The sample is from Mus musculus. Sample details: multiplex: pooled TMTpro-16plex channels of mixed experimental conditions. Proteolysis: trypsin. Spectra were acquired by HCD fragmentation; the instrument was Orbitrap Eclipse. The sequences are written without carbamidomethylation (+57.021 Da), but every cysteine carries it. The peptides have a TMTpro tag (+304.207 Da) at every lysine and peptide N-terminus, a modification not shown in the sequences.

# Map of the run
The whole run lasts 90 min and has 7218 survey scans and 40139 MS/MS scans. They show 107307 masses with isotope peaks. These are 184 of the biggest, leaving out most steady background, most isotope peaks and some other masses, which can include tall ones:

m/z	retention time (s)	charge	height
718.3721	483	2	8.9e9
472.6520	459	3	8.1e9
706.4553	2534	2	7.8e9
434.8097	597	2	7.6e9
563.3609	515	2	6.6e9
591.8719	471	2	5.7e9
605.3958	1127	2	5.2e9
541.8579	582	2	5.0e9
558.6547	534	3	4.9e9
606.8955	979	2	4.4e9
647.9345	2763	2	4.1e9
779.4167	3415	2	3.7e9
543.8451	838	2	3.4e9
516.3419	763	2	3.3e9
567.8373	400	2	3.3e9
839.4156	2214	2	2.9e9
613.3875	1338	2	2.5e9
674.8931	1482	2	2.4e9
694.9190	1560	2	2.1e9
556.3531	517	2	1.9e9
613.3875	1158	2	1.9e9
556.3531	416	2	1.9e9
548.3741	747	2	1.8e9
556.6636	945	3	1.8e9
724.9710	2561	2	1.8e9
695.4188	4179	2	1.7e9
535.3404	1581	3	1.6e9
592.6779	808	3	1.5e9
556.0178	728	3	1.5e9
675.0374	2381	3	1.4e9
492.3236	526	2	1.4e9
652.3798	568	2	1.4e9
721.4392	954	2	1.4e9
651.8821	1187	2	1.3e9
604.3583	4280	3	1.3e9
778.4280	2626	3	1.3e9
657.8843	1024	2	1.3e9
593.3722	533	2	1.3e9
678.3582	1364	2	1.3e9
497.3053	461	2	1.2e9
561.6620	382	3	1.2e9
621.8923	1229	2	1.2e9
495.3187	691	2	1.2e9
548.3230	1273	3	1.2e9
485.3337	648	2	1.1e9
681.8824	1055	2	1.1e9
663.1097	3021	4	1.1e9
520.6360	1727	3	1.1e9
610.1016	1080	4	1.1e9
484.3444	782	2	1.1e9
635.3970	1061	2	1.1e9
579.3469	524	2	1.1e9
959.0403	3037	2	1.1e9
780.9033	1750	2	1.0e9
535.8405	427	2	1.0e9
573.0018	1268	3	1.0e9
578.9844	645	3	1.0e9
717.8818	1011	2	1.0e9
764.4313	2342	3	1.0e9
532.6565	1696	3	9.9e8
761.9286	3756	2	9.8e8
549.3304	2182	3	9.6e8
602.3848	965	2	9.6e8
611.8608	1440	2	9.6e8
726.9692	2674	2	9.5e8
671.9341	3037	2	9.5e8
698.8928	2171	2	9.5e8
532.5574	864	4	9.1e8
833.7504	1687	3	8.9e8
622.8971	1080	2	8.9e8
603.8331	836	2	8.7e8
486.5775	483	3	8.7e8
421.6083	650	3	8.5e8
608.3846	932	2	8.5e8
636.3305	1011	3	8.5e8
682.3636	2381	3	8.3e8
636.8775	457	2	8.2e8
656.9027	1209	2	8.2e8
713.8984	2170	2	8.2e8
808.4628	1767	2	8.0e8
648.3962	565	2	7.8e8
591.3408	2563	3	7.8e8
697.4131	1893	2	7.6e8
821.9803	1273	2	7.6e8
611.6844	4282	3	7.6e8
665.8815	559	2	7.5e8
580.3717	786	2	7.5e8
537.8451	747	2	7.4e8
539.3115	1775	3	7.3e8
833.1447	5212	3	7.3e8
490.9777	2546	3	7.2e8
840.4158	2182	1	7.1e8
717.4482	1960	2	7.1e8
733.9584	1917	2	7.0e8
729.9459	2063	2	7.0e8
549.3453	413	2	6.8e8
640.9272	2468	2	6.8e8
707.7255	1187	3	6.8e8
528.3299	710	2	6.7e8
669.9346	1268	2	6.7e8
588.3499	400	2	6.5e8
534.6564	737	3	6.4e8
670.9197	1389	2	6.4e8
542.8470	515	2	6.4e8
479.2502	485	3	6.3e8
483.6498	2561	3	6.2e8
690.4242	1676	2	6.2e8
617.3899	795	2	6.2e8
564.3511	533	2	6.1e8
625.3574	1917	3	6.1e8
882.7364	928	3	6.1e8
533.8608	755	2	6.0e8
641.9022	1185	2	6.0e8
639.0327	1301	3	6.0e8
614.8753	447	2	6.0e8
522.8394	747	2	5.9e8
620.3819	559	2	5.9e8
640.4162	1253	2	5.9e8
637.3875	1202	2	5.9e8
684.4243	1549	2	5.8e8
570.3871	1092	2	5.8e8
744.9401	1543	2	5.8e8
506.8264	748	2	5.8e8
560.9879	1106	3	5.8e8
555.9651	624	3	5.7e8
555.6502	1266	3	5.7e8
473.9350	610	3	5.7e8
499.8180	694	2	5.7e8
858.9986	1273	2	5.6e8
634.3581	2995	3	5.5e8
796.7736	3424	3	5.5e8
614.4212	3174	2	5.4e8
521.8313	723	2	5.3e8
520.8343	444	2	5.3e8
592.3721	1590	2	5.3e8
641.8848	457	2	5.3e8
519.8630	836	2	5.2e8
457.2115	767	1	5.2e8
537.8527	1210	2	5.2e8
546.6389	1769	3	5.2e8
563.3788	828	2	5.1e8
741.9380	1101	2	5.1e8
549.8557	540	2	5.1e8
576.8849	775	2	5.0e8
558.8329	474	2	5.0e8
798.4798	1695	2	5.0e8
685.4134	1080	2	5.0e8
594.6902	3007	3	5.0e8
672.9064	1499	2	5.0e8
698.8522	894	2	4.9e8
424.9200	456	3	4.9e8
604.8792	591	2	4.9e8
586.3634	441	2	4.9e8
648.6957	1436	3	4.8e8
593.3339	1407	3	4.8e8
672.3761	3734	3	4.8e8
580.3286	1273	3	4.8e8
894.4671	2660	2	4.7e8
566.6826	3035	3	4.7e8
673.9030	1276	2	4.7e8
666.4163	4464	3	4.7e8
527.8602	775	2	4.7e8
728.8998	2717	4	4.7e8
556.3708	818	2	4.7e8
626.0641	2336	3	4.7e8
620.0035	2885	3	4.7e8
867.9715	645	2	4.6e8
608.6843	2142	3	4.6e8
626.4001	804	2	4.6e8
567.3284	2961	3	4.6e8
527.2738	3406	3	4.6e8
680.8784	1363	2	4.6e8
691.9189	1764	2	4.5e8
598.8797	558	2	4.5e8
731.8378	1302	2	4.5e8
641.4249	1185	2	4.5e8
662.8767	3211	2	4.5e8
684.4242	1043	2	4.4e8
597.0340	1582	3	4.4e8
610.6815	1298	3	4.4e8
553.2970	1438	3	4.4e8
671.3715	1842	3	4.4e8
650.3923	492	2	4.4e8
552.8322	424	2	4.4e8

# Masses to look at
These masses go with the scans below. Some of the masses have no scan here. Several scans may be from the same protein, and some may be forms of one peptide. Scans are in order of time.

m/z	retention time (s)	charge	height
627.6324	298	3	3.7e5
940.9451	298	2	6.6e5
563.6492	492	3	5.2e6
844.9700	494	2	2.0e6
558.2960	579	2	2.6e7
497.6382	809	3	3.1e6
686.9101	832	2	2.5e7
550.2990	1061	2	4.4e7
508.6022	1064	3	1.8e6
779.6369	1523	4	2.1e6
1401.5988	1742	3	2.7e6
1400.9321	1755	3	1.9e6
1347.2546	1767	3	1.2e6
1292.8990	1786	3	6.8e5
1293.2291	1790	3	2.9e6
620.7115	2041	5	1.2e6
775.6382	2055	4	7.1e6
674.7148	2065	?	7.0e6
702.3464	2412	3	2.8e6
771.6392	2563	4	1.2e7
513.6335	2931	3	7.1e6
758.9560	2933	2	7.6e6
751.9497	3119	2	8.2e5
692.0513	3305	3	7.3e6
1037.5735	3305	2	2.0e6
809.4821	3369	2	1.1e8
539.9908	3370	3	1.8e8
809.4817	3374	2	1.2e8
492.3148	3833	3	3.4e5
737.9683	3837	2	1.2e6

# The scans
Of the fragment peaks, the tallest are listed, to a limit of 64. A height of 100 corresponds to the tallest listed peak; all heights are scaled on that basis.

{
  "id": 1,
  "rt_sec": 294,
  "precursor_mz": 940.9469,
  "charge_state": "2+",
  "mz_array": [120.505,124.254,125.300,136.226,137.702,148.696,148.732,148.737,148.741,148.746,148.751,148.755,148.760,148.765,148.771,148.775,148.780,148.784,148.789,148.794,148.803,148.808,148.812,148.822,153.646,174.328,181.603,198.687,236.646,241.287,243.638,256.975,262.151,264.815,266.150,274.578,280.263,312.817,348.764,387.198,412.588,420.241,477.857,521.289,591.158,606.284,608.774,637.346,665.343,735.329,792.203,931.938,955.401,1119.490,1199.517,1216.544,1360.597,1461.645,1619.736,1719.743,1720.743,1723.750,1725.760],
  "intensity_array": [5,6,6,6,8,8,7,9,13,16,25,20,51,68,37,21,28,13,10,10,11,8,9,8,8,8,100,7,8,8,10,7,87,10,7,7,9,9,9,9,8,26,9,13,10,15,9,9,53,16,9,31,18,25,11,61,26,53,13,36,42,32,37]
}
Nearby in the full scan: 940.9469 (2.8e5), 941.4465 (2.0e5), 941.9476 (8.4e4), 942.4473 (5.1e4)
Fragment matches: 262.151 y2 +SR; 606.284 y6; 735.329 y7 +E; 1119.490 y11; 1216.544 y12 +P; 608.774 y12++; 1360.597 y14 +GS; 1461.645 y15 +T; 420.241 b1 +D; 521.289 b2 +T; 665.343 b4 +GS; 1619.736 b14; 1199.517 y12-NH3; 637.346 a4; 931.938 prec-H2O++; 266.150 PPA internal
Peptide matches:
#1 DTGSPPASEEATGDSR (90%)
From: KICSTOR complex protein ITFG2 (Itfg2, Q91WI7)

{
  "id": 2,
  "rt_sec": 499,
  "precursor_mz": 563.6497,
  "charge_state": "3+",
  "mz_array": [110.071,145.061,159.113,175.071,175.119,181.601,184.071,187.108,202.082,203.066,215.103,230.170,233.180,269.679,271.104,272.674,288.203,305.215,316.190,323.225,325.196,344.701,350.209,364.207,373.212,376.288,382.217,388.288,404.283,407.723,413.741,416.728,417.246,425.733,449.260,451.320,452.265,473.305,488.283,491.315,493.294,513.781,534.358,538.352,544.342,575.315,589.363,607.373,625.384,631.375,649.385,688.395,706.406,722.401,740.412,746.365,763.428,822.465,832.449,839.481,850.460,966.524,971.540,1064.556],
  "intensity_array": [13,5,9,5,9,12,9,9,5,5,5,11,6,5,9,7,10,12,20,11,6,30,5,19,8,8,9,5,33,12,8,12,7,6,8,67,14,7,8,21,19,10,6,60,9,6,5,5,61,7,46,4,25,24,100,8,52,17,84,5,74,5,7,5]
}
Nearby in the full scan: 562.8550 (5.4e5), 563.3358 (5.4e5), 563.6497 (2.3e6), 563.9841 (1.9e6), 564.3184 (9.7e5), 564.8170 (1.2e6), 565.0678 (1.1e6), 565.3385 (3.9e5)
Fragment matches: 451.320 y1 +K; 538.352 y2 +S; 269.679 y2++; 625.384 y3 +S; 740.412 y4 +D; 839.481 y5 +V; 404.283 b1 +V; 491.315 b2 +S; 649.385 b4 +AS; 706.406 b5 +G; 763.428 b6 +G; 850.460 b7 +S; 1064.556 b9 +VD; 607.373 y3-H2O; 722.401 y4-H2O; 473.305 b2-H2O; 544.342 b3-H2O; 631.375 b4-H2O; 688.395 b5-H2O; 832.449 b7-H2O; 376.288 a1; 534.358 a3; 822.465 a7; 145.061 SG internal; 159.113 SV-CO internal; 175.071 SS internal; 184.071 SGG-H2O internal; 187.108 SV internal; 202.082 SGG internal; 203.066 DS internal; 215.103 VD internal; 305.215 intact tag
Peptide matches:
#1 VSASGGSVDSSK (99%)
From: Mediator of RNA polymerase II transcription subunit 1 (Med1, Q925J9)

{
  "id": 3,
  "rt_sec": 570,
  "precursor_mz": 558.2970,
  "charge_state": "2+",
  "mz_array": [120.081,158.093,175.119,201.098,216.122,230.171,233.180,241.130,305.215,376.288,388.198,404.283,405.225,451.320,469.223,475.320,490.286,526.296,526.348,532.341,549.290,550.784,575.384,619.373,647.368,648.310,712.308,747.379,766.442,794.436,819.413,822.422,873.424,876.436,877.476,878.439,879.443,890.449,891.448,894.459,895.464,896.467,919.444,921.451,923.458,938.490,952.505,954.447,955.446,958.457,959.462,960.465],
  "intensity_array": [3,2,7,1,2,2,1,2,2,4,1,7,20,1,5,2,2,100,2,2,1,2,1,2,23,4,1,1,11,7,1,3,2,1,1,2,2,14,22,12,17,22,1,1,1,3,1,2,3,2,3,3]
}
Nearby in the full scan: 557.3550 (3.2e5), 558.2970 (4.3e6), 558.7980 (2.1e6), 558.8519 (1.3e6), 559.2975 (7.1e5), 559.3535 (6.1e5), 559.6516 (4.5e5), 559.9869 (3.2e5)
Fragment matches: 175.119 y1 +R; 469.223 y3 +FM[+15.9949]; 712.308 y6 +AGD; 404.283 b1 +V; 475.320 b2 +A; 532.341 b3 +G; 647.368 b4 +D; 794.436 b5 +F; 158.093 y1-NH3; 405.225 y3-CH4SO; 648.310 y6-CH4SO; 877.476 b6-CH4SO; 923.458 b6-H2O; 376.288 a1; 619.373 a4; 766.442 a5; 526.296 prec-CH4SO++; 549.290 prec-H2O++; 120.081 imm(F); 305.215 intact tag
Peptide matches:
#1 VAGDFM[+15.9949]R (99%)
From: Peptidyl-prolyl cis-trans isomerase FKBP10 (Fkbp10, Q61576)

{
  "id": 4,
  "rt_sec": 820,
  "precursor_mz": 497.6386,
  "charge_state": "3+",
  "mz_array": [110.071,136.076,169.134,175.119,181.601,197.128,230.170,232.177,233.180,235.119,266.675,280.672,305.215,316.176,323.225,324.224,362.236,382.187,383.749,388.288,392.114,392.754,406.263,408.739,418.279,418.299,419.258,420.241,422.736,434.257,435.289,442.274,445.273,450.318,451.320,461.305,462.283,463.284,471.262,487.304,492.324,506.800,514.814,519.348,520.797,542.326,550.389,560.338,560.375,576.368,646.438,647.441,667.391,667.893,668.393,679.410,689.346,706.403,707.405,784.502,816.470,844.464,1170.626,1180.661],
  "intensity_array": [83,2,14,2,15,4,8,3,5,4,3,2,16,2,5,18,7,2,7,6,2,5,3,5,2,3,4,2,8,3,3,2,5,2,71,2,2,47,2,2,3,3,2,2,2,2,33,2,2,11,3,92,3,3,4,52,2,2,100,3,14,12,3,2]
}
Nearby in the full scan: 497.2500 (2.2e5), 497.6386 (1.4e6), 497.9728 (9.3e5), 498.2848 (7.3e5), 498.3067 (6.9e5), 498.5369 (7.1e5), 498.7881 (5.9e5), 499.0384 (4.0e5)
Fragment matches: 451.320 y1 +K; 550.389 y2 +V; 647.441 y3 +P; 324.224 y3++; 784.502 y4 +H; 392.754 y4++; 514.814 y6++ +PF; 362.236 b1 +G; 463.284 b2 +T; 560.338 b3 +P; 707.405 b4 +F; 844.464 b5 +H; 422.736 b5++; 471.262 b6++ +P; 520.797 b7++ +V; 445.273 b2-H2O; 542.326 b3-H2O; 435.289 a2; 679.410 a4; 816.470 a5; 169.134 PV-CO internal; 197.128 PV internal; 235.119 HP internal; 382.187 PFH internal; 110.071 imm(H); 305.215 intact tag
Peptide matches:
#1 GTPFHPVK (99%)
From: tRNA (uracil-5-)-methyltransferase homolog A (Trmt2a, Q8BNV1)

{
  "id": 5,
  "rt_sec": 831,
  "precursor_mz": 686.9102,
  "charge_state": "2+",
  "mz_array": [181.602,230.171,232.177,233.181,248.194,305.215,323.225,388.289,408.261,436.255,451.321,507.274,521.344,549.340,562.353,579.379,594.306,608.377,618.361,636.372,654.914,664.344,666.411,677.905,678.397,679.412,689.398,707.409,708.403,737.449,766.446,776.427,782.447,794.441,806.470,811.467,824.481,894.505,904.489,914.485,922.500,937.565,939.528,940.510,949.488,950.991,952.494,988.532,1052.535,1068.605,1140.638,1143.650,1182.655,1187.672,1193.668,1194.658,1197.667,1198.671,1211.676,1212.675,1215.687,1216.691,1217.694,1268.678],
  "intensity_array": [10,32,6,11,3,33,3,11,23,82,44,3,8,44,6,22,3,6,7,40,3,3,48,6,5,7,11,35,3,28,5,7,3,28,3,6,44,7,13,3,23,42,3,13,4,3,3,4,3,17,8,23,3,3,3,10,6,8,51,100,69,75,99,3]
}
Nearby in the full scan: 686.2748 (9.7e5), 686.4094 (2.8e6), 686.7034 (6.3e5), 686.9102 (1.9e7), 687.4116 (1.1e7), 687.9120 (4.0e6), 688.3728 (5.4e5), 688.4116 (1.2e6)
Fragment matches: nothing assigned
Peptide matches: none found

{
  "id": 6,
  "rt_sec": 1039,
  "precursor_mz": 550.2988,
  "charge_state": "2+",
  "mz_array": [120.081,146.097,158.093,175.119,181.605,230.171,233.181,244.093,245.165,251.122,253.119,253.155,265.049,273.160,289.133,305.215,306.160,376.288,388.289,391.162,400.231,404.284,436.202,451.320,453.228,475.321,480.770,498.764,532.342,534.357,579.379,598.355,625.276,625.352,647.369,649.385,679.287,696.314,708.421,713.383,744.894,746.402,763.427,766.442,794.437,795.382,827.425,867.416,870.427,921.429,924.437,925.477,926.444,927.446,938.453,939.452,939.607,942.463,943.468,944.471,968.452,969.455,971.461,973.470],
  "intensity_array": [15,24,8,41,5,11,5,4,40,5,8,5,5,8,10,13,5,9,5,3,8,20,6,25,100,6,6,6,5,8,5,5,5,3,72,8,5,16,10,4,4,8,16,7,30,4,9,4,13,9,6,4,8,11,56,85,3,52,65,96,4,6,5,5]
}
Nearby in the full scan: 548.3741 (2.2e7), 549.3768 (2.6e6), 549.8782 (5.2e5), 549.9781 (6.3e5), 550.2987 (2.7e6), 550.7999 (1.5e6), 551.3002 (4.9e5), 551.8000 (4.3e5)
Against scan 3, the neutral mass is about 16.00 Da lighter. The peaks in common include scan 3's b1, b2, b3, b4, b5 and y1. Shifted by that mass: scan 3's y3 to 453.228, y6 to 696.314.
Fragment matches: 175.119 y1 +R; 306.160 y2 +M; 453.228 y3 +F; 625.276 y5 +GD; 696.314 y6 +A; 404.284 b1 +V; 475.321 b2 +A; 532.342 b3 +G; 647.369 b4 +D; 794.437 b5 +F; 925.477 b6 +M; 158.093 y1-NH3; 289.133 y2-NH3; 436.202 y3-NH3; 679.287 y6-NH3; 376.288 a1; 766.442 a5; 244.093 AGD internal; 391.162 AGDF internal; 120.081 imm(F); 305.215 intact tag
Peptide matches:
#1 VAGDFMR (99%)
From: Peptidyl-prolyl cis-trans isomerase FKBP10 (Fkbp10, Q61576)

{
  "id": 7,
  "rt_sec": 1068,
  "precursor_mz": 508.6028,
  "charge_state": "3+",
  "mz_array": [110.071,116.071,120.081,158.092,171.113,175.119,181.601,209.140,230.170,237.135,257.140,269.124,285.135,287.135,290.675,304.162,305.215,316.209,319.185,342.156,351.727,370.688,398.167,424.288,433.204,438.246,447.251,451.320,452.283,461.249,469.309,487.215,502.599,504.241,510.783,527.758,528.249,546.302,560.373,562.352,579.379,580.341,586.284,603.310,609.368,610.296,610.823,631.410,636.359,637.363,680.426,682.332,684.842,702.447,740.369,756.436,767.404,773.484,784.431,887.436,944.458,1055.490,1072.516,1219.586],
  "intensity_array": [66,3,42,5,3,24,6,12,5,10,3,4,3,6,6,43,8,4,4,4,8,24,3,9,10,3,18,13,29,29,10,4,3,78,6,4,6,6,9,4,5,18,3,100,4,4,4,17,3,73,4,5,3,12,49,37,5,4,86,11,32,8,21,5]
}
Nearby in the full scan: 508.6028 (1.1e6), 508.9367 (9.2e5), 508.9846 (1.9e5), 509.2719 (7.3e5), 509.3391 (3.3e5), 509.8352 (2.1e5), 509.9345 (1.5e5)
Fragment matches: 175.119 y1 +R; 304.162 y2 +E; 433.204 y3 +E; 504.241 y4 +A; 603.310 y5 +V; 740.369 y6 +H; 370.688 y6++; 887.436 y7 +F; 944.458 y8 +G; 1072.516 y9 +Q; 452.283 b1 +F; 580.341 b2 +Q; 637.363 b3 +G; 784.431 b4 +F; 461.249 b5++ +H; 510.783 b6++ +V; 546.302 b7++ +A; 610.823 b8++ +E; 158.092 y1-NH3; 287.135 y2-NH3; 487.215 y4-NH3; 586.284 y5-NH3; 1055.490 y9-NH3; 527.758 y9-H2O++; 528.249 y9-NH3++; 767.404 b4-NH3; 424.288 a1; 609.368 a3; 756.436 a4; 502.599 prec-H2O+++; 171.113 VA internal; 209.140 HV-CO internal; 237.135 HV internal; 257.140 FH-CO internal; 285.135 FH internal; 342.156 GFH internal; 110.071 imm(H); 120.081 imm(F); 305.215 intact tag
Peptide matches:
#1 FQGFHVAEER (99%)
From: 1-phosphatidylinositol 4,5-bisphosphate phosphodiesterase (Plcb4, Q91UZ1)

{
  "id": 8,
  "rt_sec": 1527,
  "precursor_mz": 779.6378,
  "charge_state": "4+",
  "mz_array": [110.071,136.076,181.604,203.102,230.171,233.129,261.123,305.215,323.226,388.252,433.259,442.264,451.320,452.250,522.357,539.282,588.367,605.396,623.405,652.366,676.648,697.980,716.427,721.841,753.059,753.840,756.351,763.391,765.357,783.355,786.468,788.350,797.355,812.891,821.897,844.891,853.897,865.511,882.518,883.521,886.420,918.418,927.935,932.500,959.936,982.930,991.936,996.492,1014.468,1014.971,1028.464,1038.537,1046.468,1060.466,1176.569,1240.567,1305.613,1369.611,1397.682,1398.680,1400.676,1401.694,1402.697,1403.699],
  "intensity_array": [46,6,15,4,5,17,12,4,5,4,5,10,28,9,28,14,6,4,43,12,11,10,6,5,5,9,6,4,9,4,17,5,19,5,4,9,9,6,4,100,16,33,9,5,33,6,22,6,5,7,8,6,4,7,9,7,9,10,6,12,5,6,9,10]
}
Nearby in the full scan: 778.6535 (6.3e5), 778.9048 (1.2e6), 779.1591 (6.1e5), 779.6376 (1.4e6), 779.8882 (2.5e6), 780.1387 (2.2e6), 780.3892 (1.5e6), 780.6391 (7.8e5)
Fragment matches: 451.320 y1 +K; 522.357 y2 +A; 623.405 y3 +T; 786.468 y4 +Y; 883.521 y5 +P; 442.264 y5++; 452.250 b1 +M[+15.9949]; 539.282 b2 +S; 652.366 b3 +L; 996.492 b6 +QTD; 1240.567 b8 +ED; 1369.611 b9 +E; 753.840 b10++ +H; 797.355 b11++ +S; 853.897 b12++ +I; 918.418 b13++ +E; 991.936 b14++ +M[+15.9949]; 1060.466 b15++ +H; 605.396 y3-H2O; 865.511 y5-H2O; 433.259 y5-H2O++; 588.367 b3-CH4SO; 716.427 b4-CH4SO; 932.500 b6-CH4SO; 1176.569 b8-CH4SO; 1305.613 b9-CH4SO; 788.350 b11-H2O++; 844.891 b12-H2O++; 982.930 b14-H2O++; 233.129 PY-CO internal; 261.123 PY internal; 110.071 imm(H); 136.076 imm(Y); 305.215 intact tag
Peptide matches:
#1 M[+15.9949]SLQTDEDEHSIEM[+15.9949]HLPYTAK (99%)
From: Protein MEMO1 (Memo1, Q91VH6)

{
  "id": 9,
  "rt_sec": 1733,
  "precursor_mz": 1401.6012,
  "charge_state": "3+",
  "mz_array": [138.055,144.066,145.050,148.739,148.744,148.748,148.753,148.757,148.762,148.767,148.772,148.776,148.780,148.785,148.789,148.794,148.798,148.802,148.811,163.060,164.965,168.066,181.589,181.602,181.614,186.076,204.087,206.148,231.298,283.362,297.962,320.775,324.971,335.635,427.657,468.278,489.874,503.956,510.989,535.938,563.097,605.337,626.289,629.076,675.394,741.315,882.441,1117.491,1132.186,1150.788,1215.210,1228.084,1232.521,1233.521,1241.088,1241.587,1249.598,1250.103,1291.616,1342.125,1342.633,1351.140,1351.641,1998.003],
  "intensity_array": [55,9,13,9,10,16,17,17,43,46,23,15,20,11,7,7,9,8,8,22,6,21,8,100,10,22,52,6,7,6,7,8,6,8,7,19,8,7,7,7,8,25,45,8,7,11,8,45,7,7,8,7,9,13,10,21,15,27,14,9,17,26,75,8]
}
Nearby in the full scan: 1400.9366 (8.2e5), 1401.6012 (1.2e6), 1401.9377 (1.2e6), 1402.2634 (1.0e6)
Fragment matches: 626.289 y5; 741.315 y6 +D; 1117.491 y10; 1232.521 y11 +D; 468.278 b1 +Y; 605.337 b2 +H; 882.441 b4 +YN; 138.055 HexNAc fragment; 144.066 HexNAc fragment; 168.066 HexNAc-2H2O; 186.076 HexNAc-H2O; 204.087 HexNAc; 1249.598 Y0++; 1351.140 Y1++; 1233.521 y11 13C; 1250.103 Y0++ 13C; 1351.641 Y1++ 13C
Peptide matches:
#1 YHYN[+1702.5813]GTLLDGTAFDNSYSR isolated at M+2 (90%)
From: Peptidyl-prolyl cis-trans isomerase FKBP10 (Fkbp10, Q61576)

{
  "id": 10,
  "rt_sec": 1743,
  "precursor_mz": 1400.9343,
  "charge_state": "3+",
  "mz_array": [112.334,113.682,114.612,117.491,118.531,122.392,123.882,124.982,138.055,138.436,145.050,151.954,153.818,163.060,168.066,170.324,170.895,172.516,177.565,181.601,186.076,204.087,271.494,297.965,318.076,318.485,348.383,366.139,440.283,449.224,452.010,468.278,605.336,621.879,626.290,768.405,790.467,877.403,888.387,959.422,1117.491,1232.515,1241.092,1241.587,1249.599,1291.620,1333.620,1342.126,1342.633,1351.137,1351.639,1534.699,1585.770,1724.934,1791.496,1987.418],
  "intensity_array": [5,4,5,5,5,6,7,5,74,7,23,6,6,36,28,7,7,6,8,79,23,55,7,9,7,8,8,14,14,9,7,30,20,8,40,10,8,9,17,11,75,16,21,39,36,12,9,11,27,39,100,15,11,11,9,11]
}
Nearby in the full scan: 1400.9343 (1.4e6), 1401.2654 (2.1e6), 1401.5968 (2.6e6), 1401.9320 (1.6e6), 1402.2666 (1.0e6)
Fragment matches: 626.290 y5; 888.387 y7 +FD; 959.422 y8 +A; 1117.491 y10 +GT; 1232.515 y11 +D; 468.278 b1 +Y; 605.336 b2 +H; 768.405 b3 +Y; 440.283 a1; 138.055 HexNAc fragment; 168.066 HexNAc-2H2O; 186.076 HexNAc-H2O; 204.087 HexNAc; 366.139 HexHexNAc; 1249.599 Y0++; 1351.137 Y1++; 1351.639 Y1++ 13C
Peptide matches:
#1 YHYN[+1702.5813]GTLLDGTAFDNSYSR (90%)
From: Peptidyl-prolyl cis-trans isomerase FKBP10 (Fkbp10, Q61576)

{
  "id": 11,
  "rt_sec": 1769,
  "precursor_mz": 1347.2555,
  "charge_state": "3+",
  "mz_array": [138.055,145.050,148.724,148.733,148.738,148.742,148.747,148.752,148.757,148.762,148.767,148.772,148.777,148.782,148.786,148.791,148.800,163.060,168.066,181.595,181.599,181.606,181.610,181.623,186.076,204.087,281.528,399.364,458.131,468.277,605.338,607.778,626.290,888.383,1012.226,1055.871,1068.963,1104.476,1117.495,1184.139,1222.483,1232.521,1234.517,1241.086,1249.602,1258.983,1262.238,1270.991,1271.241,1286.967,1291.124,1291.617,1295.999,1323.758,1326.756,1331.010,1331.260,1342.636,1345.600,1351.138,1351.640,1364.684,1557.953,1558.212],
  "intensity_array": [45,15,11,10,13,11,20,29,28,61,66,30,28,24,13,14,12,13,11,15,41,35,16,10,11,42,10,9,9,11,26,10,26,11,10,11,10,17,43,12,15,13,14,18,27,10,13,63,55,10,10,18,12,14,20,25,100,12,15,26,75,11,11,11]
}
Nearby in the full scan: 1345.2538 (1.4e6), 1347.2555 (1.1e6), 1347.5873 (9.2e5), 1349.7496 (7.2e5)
Fragment matches: 626.290 y5; 888.383 y7 +FD; 1117.495 y10 +GTA; 1232.521 y11 +D; 1345.600 y12 +L; 468.277 b1 +Y; 605.338 b2 +H; 1364.684 b9-NH3; 138.055 HexNAc fragment; 168.066 HexNAc-2H2O; 186.076 HexNAc-H2O; 204.087 HexNAc; 1249.602 Y0++; 1351.138 Y1++; 1351.640 Y1++ 13C
Peptide matches:
#1 YHYNGTLLDGTAFDNSYSR, glycosylated (about 1541 Da of glycan, composition uncertain), taking the precursor as the M+1 isotope peak (90%)
From: Peptidyl-prolyl cis-trans isomerase FKBP10 (Fkbp10, Q61576)

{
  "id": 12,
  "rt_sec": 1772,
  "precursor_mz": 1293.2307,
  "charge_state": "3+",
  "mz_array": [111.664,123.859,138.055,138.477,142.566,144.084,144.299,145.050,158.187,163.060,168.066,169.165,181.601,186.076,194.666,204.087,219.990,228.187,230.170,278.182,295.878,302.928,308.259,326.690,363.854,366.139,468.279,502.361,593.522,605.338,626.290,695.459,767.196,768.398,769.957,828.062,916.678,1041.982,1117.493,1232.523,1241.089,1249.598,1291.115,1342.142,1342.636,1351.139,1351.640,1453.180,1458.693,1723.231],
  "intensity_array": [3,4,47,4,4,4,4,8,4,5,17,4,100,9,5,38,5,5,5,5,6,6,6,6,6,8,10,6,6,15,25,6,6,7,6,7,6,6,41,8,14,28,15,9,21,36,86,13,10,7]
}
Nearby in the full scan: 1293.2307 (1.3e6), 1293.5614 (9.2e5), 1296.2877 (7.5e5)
Fragment matches: 626.290 y5; 1117.493 y10; 1232.523 y11 +D; 1458.693 y13 +LL; 468.279 b1 +Y; 605.338 b2 +H; 768.398 b3 +Y; 138.055 HexNAc fragment; 168.066 HexNAc-2H2O; 186.076 HexNAc-H2O; 204.087 HexNAc; 366.139 HexHexNAc; 1249.598 Y0++; 1351.139 Y1++; 1351.640 Y1++ 13C
Peptide matches:
#1 YHYN[+1378.4757]GTLLDGTAFDNSYSR isolated at M+1 (90%)
From: Peptidyl-prolyl cis-trans isomerase FKBP10 (Fkbp10, Q61576)

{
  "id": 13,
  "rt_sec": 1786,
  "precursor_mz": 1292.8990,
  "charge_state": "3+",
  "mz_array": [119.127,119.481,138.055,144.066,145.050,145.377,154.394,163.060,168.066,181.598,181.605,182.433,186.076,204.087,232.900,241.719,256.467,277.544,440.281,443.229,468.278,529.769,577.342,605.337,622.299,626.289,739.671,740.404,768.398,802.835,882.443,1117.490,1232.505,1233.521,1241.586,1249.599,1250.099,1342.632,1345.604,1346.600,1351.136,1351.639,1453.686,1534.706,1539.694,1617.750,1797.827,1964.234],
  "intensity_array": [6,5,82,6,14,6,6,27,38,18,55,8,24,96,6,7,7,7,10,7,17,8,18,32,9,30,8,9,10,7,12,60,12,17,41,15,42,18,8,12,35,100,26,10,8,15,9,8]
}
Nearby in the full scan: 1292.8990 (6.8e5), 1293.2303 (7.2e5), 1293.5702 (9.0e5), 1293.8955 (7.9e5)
Fragment matches: 626.289 y5; 1117.490 y10; 1345.604 y12 +LD; 468.278 b1 +Y; 605.337 b2 +H; 768.398 b3 +Y; 882.443 b4 +N; 440.281 a1; 577.342 a2; 740.404 a3; 138.055 HexNAc fragment; 144.066 HexNAc fragment; 168.066 HexNAc-2H2O; 186.076 HexNAc-H2O; 204.087 HexNAc; 1249.599 Y0++; 1351.136 Y1++; 1250.099 Y0++ 13C; 1346.600 y12 13C; 1351.639 Y1++ 13C
Peptide matches:
#1 YHYN[+1378.4757]GTLLDGTAFDNSYSR (90%)
From: Peptidyl-prolyl cis-trans isomerase FKBP10 (Fkbp10, Q61576)

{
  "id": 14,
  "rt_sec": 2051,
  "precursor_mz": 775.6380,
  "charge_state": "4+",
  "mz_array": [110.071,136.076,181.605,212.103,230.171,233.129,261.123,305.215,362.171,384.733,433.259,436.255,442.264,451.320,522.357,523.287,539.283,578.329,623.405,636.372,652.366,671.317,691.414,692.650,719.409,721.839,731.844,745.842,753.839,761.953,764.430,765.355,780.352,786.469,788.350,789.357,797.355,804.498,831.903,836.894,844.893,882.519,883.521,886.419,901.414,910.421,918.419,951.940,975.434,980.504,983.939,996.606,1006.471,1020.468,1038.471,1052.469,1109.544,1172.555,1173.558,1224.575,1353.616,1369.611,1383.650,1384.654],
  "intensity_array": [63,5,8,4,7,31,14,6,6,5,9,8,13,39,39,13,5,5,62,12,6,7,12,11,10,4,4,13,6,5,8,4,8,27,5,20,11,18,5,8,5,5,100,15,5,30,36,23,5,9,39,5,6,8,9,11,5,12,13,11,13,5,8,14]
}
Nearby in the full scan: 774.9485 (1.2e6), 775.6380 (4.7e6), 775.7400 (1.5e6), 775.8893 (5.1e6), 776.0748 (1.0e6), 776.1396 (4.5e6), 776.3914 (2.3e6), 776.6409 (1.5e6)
Against scan 8, this peptide measures about 16.00 Da lighter. Recurring here: scan 8's y1, y2, y3, y4, y5 and y5++. Moved by the same mass: that scan's b1 to 436.255, b2 to 523.287, b3 to 636.372, b6 to 980.504, b8 to 1224.575.
Fragment matches: 451.320 y1 +K; 522.357 y2 +A; 623.405 y3 +T; 786.469 y4 +Y; 883.521 y5 +P; 442.264 y5++; 996.606 y6 +L; 436.255 b1 +M; 523.287 b2 +S; 636.372 b3 +L; 764.430 b4 +Q; 980.504 b6 +TD; 1109.544 b7 +E; 1224.575 b8 +D; 1353.616 b9 +E; 745.842 b10++ +H; 789.357 b11++ +S; 910.421 b13++ +IE; 983.939 b14++ +M[+15.9949]; 1052.469 b15++ +H; 384.733 y4-H2O++; 433.259 y5-H2O++; 780.352 b11-H2O++; 836.894 b12-H2O++; 901.414 b13-H2O++; 975.434 b14-NH3++; 233.129 PY-CO internal; 261.123 PY internal; 362.171 PYT internal; 110.071 imm(H); 136.076 imm(Y); 305.215 intact tag
Peptide matches:
#1 MSLQTDEDEHSIEM[+15.9949]HLPYTAK (99%)
From: Protein MEMO1 (Memo1, Q91VH6)
Probable co-eluting peptide: CLLIHPNPESALNEEAGR (3+), giving 578.329 b2; 691.414 b3; 804.498 b4; 1172.555 y11; 1383.650 y13

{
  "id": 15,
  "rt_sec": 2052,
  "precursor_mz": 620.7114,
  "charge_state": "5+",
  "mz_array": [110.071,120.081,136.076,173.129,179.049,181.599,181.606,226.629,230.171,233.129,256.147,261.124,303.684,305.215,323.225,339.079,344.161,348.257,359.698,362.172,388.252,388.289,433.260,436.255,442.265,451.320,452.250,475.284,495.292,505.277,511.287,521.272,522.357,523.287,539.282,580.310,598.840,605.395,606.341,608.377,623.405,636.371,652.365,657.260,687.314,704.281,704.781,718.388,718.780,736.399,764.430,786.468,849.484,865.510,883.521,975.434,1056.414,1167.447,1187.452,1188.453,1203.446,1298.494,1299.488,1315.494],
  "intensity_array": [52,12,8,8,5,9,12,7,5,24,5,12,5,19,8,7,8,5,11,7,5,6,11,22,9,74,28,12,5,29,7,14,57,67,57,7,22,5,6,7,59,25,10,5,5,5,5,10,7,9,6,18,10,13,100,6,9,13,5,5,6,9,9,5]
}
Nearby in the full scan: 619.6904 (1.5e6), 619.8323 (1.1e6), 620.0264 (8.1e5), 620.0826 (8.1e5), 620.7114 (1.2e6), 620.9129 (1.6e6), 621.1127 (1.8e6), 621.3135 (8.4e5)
Same neutral mass as scan 14, at another charge and at about the same time. The peaks in common include scan 14's b3, b4, y1, y2, y3, y4, y5 and y5++.
Fragment matches: 451.320 y1 +K; 522.357 y2 +A; 623.405 y3 +T; 786.468 y4 +Y; 883.521 y5 +P; 442.265 y5++; 436.255 b1 +M; 523.287 b2 +S; 636.371 b3 +L; 764.430 b4 +Q; 605.395 y3-H2O; 865.510 y5-H2O; 433.260 y5-H2O++; 505.277 b2-H2O; 975.434 b14-NH3++; 495.292 a2; 608.377 a3; 233.129 PY-CO internal; 261.124 PY internal; 344.161 PYT-H2O internal; 362.172 PYT internal; 110.071 imm(H); 136.076 imm(Y); 305.215 intact tag
Peptide matches:
#1 MSLQTDEDEHSIEM[+15.9949]HLPYTAK (90%)
From: Protein MEMO1 (Memo1, Q91VH6)

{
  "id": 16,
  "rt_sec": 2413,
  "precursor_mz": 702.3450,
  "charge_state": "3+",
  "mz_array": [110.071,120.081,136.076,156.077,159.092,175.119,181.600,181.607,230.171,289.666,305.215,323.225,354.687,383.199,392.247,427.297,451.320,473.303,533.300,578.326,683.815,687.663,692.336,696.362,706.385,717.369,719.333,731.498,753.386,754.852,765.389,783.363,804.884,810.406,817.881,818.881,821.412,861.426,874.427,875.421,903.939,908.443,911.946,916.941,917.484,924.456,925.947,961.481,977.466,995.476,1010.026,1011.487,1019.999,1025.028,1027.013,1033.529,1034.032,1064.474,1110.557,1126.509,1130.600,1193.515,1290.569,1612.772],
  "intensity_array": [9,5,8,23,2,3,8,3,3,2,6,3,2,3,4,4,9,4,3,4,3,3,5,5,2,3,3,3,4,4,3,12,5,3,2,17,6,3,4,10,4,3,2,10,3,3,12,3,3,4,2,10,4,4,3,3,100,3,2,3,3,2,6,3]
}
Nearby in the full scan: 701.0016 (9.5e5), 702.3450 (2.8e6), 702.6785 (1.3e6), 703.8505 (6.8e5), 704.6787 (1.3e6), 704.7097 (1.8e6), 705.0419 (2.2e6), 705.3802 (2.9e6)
Fragment matches: nothing assigned
Peptide matches: no confident match

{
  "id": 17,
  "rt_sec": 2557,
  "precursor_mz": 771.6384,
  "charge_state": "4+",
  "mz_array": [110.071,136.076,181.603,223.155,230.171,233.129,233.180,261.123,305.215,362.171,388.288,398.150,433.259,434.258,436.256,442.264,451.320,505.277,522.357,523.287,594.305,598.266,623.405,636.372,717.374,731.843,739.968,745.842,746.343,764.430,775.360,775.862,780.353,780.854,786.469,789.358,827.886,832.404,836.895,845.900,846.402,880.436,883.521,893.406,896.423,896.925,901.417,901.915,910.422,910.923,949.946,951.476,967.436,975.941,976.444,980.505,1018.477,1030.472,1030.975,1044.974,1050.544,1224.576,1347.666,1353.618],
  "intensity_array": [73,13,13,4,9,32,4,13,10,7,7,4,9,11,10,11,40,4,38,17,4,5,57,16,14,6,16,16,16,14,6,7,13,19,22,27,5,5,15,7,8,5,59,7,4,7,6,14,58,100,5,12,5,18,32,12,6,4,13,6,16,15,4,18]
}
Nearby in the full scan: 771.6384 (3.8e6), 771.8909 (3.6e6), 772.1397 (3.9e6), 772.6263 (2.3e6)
Compared with scan 15, this peptide measures about 16.00 Da lighter. The peaks in common include that scan's b3, b4, y1, y2, y3, y4, y5 and y5++.
Fragment matches: 451.320 y1 +K; 522.357 y2 +A; 623.405 y3 +T; 786.469 y4 +Y; 883.521 y5 +P; 442.264 y5++; 436.256 b1 +M; 523.287 b2 +S; 636.372 b3 +L; 764.430 b4 +Q; 980.505 b6 +TD; 1224.576 b8 +ED; 1353.618 b9 +E; 745.842 b10++ +H; 789.358 b11++ +S; 845.900 b12++ +I; 910.422 b13++ +E; 975.941 b14++ +M; 433.259 y5-H2O++; 505.277 b2-H2O; 780.353 b11-H2O++; 836.895 b12-H2O++; 901.417 b13-H2O++; 901.915 b13-NH3++; 967.436 b14-NH3++; 233.129 PY-CO internal; 261.123 PY internal; 362.171 PYT internal; 398.150 EMH internal; 110.071 imm(H); 136.076 imm(Y); 305.215 intact tag; 746.343 b10++ 13C; 780.854 b11-H2O++ 13C; 846.402 b12++ 13C; 910.923 b13++ 13C; 976.444 b14++ 13C
Peptide matches:
#1 MSLQTDEDEHSIEMHLPYTAK (99%)
From: Protein MEMO1 (Memo1, Q91VH6)

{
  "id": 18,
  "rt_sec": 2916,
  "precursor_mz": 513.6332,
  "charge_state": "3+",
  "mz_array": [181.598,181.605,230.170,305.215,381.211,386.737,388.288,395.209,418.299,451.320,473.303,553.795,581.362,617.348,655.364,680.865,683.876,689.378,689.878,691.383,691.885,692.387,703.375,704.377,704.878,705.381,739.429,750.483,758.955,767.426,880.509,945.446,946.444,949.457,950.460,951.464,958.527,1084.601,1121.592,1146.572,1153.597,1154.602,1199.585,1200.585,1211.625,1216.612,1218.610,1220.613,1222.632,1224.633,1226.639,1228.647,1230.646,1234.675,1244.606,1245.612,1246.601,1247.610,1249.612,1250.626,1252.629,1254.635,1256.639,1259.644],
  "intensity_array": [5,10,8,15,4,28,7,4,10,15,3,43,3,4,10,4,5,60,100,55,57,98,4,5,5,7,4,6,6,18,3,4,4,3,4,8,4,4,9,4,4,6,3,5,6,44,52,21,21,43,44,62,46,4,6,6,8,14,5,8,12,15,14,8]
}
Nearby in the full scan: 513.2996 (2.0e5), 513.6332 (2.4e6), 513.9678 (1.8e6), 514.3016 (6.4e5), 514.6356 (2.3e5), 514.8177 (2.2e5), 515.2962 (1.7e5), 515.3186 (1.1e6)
Fragment matches: nothing assigned
Peptide matches: not identified

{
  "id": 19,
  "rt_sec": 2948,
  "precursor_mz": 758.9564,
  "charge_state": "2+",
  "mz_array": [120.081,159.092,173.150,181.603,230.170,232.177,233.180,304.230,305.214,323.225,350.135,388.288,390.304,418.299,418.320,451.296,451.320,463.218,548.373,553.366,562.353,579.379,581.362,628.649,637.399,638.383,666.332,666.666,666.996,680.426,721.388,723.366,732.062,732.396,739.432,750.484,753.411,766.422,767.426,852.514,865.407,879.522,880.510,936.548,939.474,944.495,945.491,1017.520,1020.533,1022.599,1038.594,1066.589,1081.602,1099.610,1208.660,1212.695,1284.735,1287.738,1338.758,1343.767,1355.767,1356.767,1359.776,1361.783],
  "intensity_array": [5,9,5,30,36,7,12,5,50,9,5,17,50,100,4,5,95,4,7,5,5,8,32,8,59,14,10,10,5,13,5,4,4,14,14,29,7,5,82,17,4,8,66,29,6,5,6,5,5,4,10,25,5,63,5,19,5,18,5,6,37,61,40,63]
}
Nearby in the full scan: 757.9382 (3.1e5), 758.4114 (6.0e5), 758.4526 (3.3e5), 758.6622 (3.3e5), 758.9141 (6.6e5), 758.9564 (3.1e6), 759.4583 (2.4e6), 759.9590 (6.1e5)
Fragment matches: 451.320 y1 +K; 637.399 y2 +W; 750.484 y3 +L; 879.522 y4 +E; 936.548 y5 +G; 1099.610 y6 +Y; 418.299 b1 +I; 581.362 b2 +Y; 638.383 b3 +G; 767.426 b4 +E; 880.510 b5 +L; 1066.589 b6 +W; 1081.602 y6-H2O; 390.304 a1; 553.366 a2; 739.432 a4; 852.514 a5; 1038.594 a6; 350.135 YGE internal; 463.218 YGEL internal; 159.092 imm(W); 305.214 intact tag
Peptide matches:
#1 IYGELWK (99%)
From: Protein MEMO1 (Memo1, Q91VH6)

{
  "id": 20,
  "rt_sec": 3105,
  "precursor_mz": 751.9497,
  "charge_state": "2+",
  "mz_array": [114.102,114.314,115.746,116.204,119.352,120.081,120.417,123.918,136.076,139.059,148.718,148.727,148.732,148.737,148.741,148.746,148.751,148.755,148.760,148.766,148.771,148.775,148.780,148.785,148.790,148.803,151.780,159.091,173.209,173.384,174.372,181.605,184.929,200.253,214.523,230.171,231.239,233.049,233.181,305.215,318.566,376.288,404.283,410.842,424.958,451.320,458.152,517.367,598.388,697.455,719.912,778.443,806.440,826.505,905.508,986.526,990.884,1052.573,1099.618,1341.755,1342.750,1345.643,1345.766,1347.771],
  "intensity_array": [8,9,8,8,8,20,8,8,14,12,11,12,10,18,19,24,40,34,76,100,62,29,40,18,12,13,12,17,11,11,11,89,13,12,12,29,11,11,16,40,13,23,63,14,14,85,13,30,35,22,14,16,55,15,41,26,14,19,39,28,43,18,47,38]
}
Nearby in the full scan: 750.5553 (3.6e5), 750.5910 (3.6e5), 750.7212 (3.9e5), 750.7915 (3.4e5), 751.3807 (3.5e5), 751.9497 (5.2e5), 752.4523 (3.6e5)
Fragment matches: 451.320 y1 +K; 598.388 y2 +F; 697.455 y3 +V; 826.505 y4 +E; 986.526 y5 +C; 1099.618 y6 +L; 404.283 b1 +V; 517.367 b2 +L; 806.440 b4 +CE; 905.508 b5 +V; 1052.573 b6 +F; 376.288 a1; 778.443 a4; 120.081 imm(F); 305.215 intact tag
Peptide matches:
#1 VLCEVFK (99%)
From: Glutamine synthetase (Glul, P15105)

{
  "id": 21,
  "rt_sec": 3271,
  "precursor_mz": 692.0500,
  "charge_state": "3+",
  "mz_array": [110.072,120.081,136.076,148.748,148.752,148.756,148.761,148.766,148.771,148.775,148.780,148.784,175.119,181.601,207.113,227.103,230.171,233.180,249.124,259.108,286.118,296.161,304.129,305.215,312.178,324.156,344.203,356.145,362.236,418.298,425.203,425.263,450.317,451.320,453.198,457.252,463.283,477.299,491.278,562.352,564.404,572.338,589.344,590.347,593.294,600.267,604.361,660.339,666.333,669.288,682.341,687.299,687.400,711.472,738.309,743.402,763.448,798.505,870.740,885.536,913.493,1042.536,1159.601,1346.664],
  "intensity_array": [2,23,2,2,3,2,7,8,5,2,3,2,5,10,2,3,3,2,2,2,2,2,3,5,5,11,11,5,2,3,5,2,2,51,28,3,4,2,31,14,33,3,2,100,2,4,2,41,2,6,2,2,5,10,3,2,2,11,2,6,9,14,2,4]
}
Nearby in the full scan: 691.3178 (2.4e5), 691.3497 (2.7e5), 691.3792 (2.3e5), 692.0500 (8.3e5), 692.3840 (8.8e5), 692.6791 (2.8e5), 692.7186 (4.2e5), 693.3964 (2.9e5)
Fragment matches: 451.320 y1 +K; 564.404 y2 +I; 711.472 y3 +F; 798.505 y4 +S; 885.536 y5 +S; 362.236 b1 +G; 491.278 b2 +E; 590.347 b3 +V; 687.400 b4 +P; 913.493 b6 +PE; 1042.536 b7 +E; 572.338 b3-H2O; 463.283 a2; 562.352 a3; 227.103 PE internal; 324.156 PPE internal; 356.145 PEE internal; 453.198 PPEE internal; 600.267 PPEEF internal; 687.299 PPEEFS internal; 120.081 imm(F); 305.215 intact tag
Peptide matches:
#1 GEVPPEEFSSFIK (99%)
From: Peptidyl-prolyl cis-trans isomerase FKBP10 (Fkbp10, Q61576)

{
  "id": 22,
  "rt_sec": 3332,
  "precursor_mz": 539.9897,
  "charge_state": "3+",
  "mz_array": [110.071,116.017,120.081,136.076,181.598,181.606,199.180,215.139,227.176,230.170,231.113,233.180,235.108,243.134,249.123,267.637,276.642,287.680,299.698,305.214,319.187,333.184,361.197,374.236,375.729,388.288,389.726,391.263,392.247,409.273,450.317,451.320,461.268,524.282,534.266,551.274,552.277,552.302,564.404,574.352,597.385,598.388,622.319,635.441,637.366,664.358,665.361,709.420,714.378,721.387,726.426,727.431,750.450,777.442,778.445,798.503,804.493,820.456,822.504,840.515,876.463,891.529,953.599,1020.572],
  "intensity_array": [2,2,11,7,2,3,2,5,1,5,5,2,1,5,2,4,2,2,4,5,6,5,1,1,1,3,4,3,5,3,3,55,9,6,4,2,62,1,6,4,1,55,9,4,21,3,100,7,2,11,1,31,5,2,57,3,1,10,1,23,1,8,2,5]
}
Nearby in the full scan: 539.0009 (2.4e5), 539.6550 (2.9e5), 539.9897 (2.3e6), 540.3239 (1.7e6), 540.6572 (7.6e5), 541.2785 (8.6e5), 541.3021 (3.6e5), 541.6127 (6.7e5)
Fragment matches: 451.320 y1 +K; 598.388 y2 +F; 299.698 y2++; 727.431 y3 +E; 840.515 y4 +L; 953.599 y5 +I; 392.247 b1 +S; 552.277 b2 +C; 665.361 b3 +I; 778.445 b4 +I; 891.529 b5 +L; 1020.572 b6 +E; 709.420 y3-H2O; 822.504 y4-H2O; 534.266 b2-H2O; 524.282 a2; 637.366 a3; 750.450 a4; 199.180 II-CO internal; 215.139 LE-CO internal; 227.176 II internal; 243.134 LE internal; 120.081 imm(F); 305.214 intact tag
Peptide matches:
#1 SCIILEFK (99%)
From: Cleavage and polyadenylation specificity factor subunit 3 (Cpsf3, Q9QXK7)

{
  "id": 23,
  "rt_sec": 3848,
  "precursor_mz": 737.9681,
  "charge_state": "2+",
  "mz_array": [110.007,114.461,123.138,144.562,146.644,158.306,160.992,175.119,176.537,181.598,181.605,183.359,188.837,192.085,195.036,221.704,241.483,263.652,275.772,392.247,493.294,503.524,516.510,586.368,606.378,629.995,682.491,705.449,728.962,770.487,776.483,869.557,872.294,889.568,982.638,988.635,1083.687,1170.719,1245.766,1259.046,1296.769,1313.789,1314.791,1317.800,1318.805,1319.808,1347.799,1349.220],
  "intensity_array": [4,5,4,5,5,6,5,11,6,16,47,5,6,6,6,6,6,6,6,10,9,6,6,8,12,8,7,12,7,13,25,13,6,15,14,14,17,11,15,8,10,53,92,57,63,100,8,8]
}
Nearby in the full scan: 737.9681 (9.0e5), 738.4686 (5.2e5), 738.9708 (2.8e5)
Fragment matches: 175.119 y1 +R; 586.368 y6; 770.487 y8 +AI; 869.557 y9 +V; 982.638 y10 +L; 1083.687 y11 +T; 392.247 b1 +S; 493.294 b2 +T; 606.378 b3 +L; 705.449 b4 +V; 776.483 b5 +A; 889.568 b6 +I; 988.635 b7 +V; 728.962 prec-H2O++
Peptide matches:
#1 STLVAIVVGVGR (99%)
From: Peptidyl-prolyl cis-trans isomerase FKBP10 (Fkbp10, Q61576)

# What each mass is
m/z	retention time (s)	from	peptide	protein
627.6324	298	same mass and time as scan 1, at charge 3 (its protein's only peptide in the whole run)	DTGSPPASEEATGDSR	Itfg2 (rests on one peptide)
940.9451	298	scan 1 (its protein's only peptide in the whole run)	DTGSPPASEEATGDSR	Itfg2 (rests on one peptide)
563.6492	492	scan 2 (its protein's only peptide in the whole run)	VSASGGSVDSSK	Med1 (rests on one peptide)
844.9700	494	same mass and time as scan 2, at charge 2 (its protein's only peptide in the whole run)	VSASGGSVDSSK	Med1 (rests on one peptide)
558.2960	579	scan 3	VAGDFM[+15.9949]R	Fkbp10
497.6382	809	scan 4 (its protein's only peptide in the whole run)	GTPFHPVK	Trmt2a (rests on one peptide)
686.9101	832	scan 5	no label	-
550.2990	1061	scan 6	VAGDFMR	Fkbp10
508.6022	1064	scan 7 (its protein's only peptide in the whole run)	FQGFHVAEER	Plcb4 (rests on one peptide)
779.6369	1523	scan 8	M[+15.9949]SLQTDEDEHSIEM[+15.9949]HLPYTAK	Memo1
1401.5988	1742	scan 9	YHYN[+1702.5813]GTLLDGTAFDNSYSR isolated at M+2	Fkbp10
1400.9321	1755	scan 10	YHYN[+1702.5813]GTLLDGTAFDNSYSR	Fkbp10
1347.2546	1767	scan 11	YHYNGTLLDGTAFDNSYSR carrying about 1541 Da of N-glycan of unsettled composition, taking the precursor as the M+1 isotope peak	Fkbp10
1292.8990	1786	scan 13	YHYN[+1378.4757]GTLLDGTAFDNSYSR	Fkbp10
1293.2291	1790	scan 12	YHYN[+1378.4757]GTLLDGTAFDNSYSR isolated at M+1	Fkbp10
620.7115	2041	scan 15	MSLQTDEDEHSIEM[+15.9949]HLPYTAK	Memo1
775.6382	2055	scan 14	MSLQTDEDEHSIEM[+15.9949]HLPYTAK	Memo1
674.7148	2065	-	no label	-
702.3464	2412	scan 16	no label	-
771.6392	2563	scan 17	MSLQTDEDEHSIEMHLPYTAK	Memo1
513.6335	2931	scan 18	no label	-
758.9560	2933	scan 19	IYGELWK	Memo1
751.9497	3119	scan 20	VLCEVFK	Glul
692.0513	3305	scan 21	GEVPPEEFSSFIK	Fkbp10
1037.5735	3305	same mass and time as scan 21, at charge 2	GEVPPEEFSSFIK	Fkbp10
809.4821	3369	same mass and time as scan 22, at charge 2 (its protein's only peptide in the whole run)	SCIILEFK	Cpsf3 (rests on one peptide)
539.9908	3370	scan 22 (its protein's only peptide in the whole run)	SCIILEFK	Cpsf3 (rests on one peptide)
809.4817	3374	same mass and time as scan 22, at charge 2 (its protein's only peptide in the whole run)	SCIILEFK	Cpsf3 (rests on one peptide)
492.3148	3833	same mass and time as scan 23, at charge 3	STLVAIVVGVGR	Fkbp10
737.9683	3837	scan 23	STLVAIVVGVGR	Fkbp10

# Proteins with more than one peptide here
- Scans 3, 6, 9, 10, 11, 12, 13, 21 and 23: 4 peptides of Peptidyl-prolyl cis-trans isomerase FKBP10 (Fkbp10, Q61576). These scans cover residues 85-96, 178-196, 283-289 and 514-526 of its 581 residues.
- Scans 8, 14, 15, 17 and 19: 2 peptides of Protein MEMO1 (Memo1, Q91VH6). These scans cover residues 109-115 and 122-142 of its 297 residues.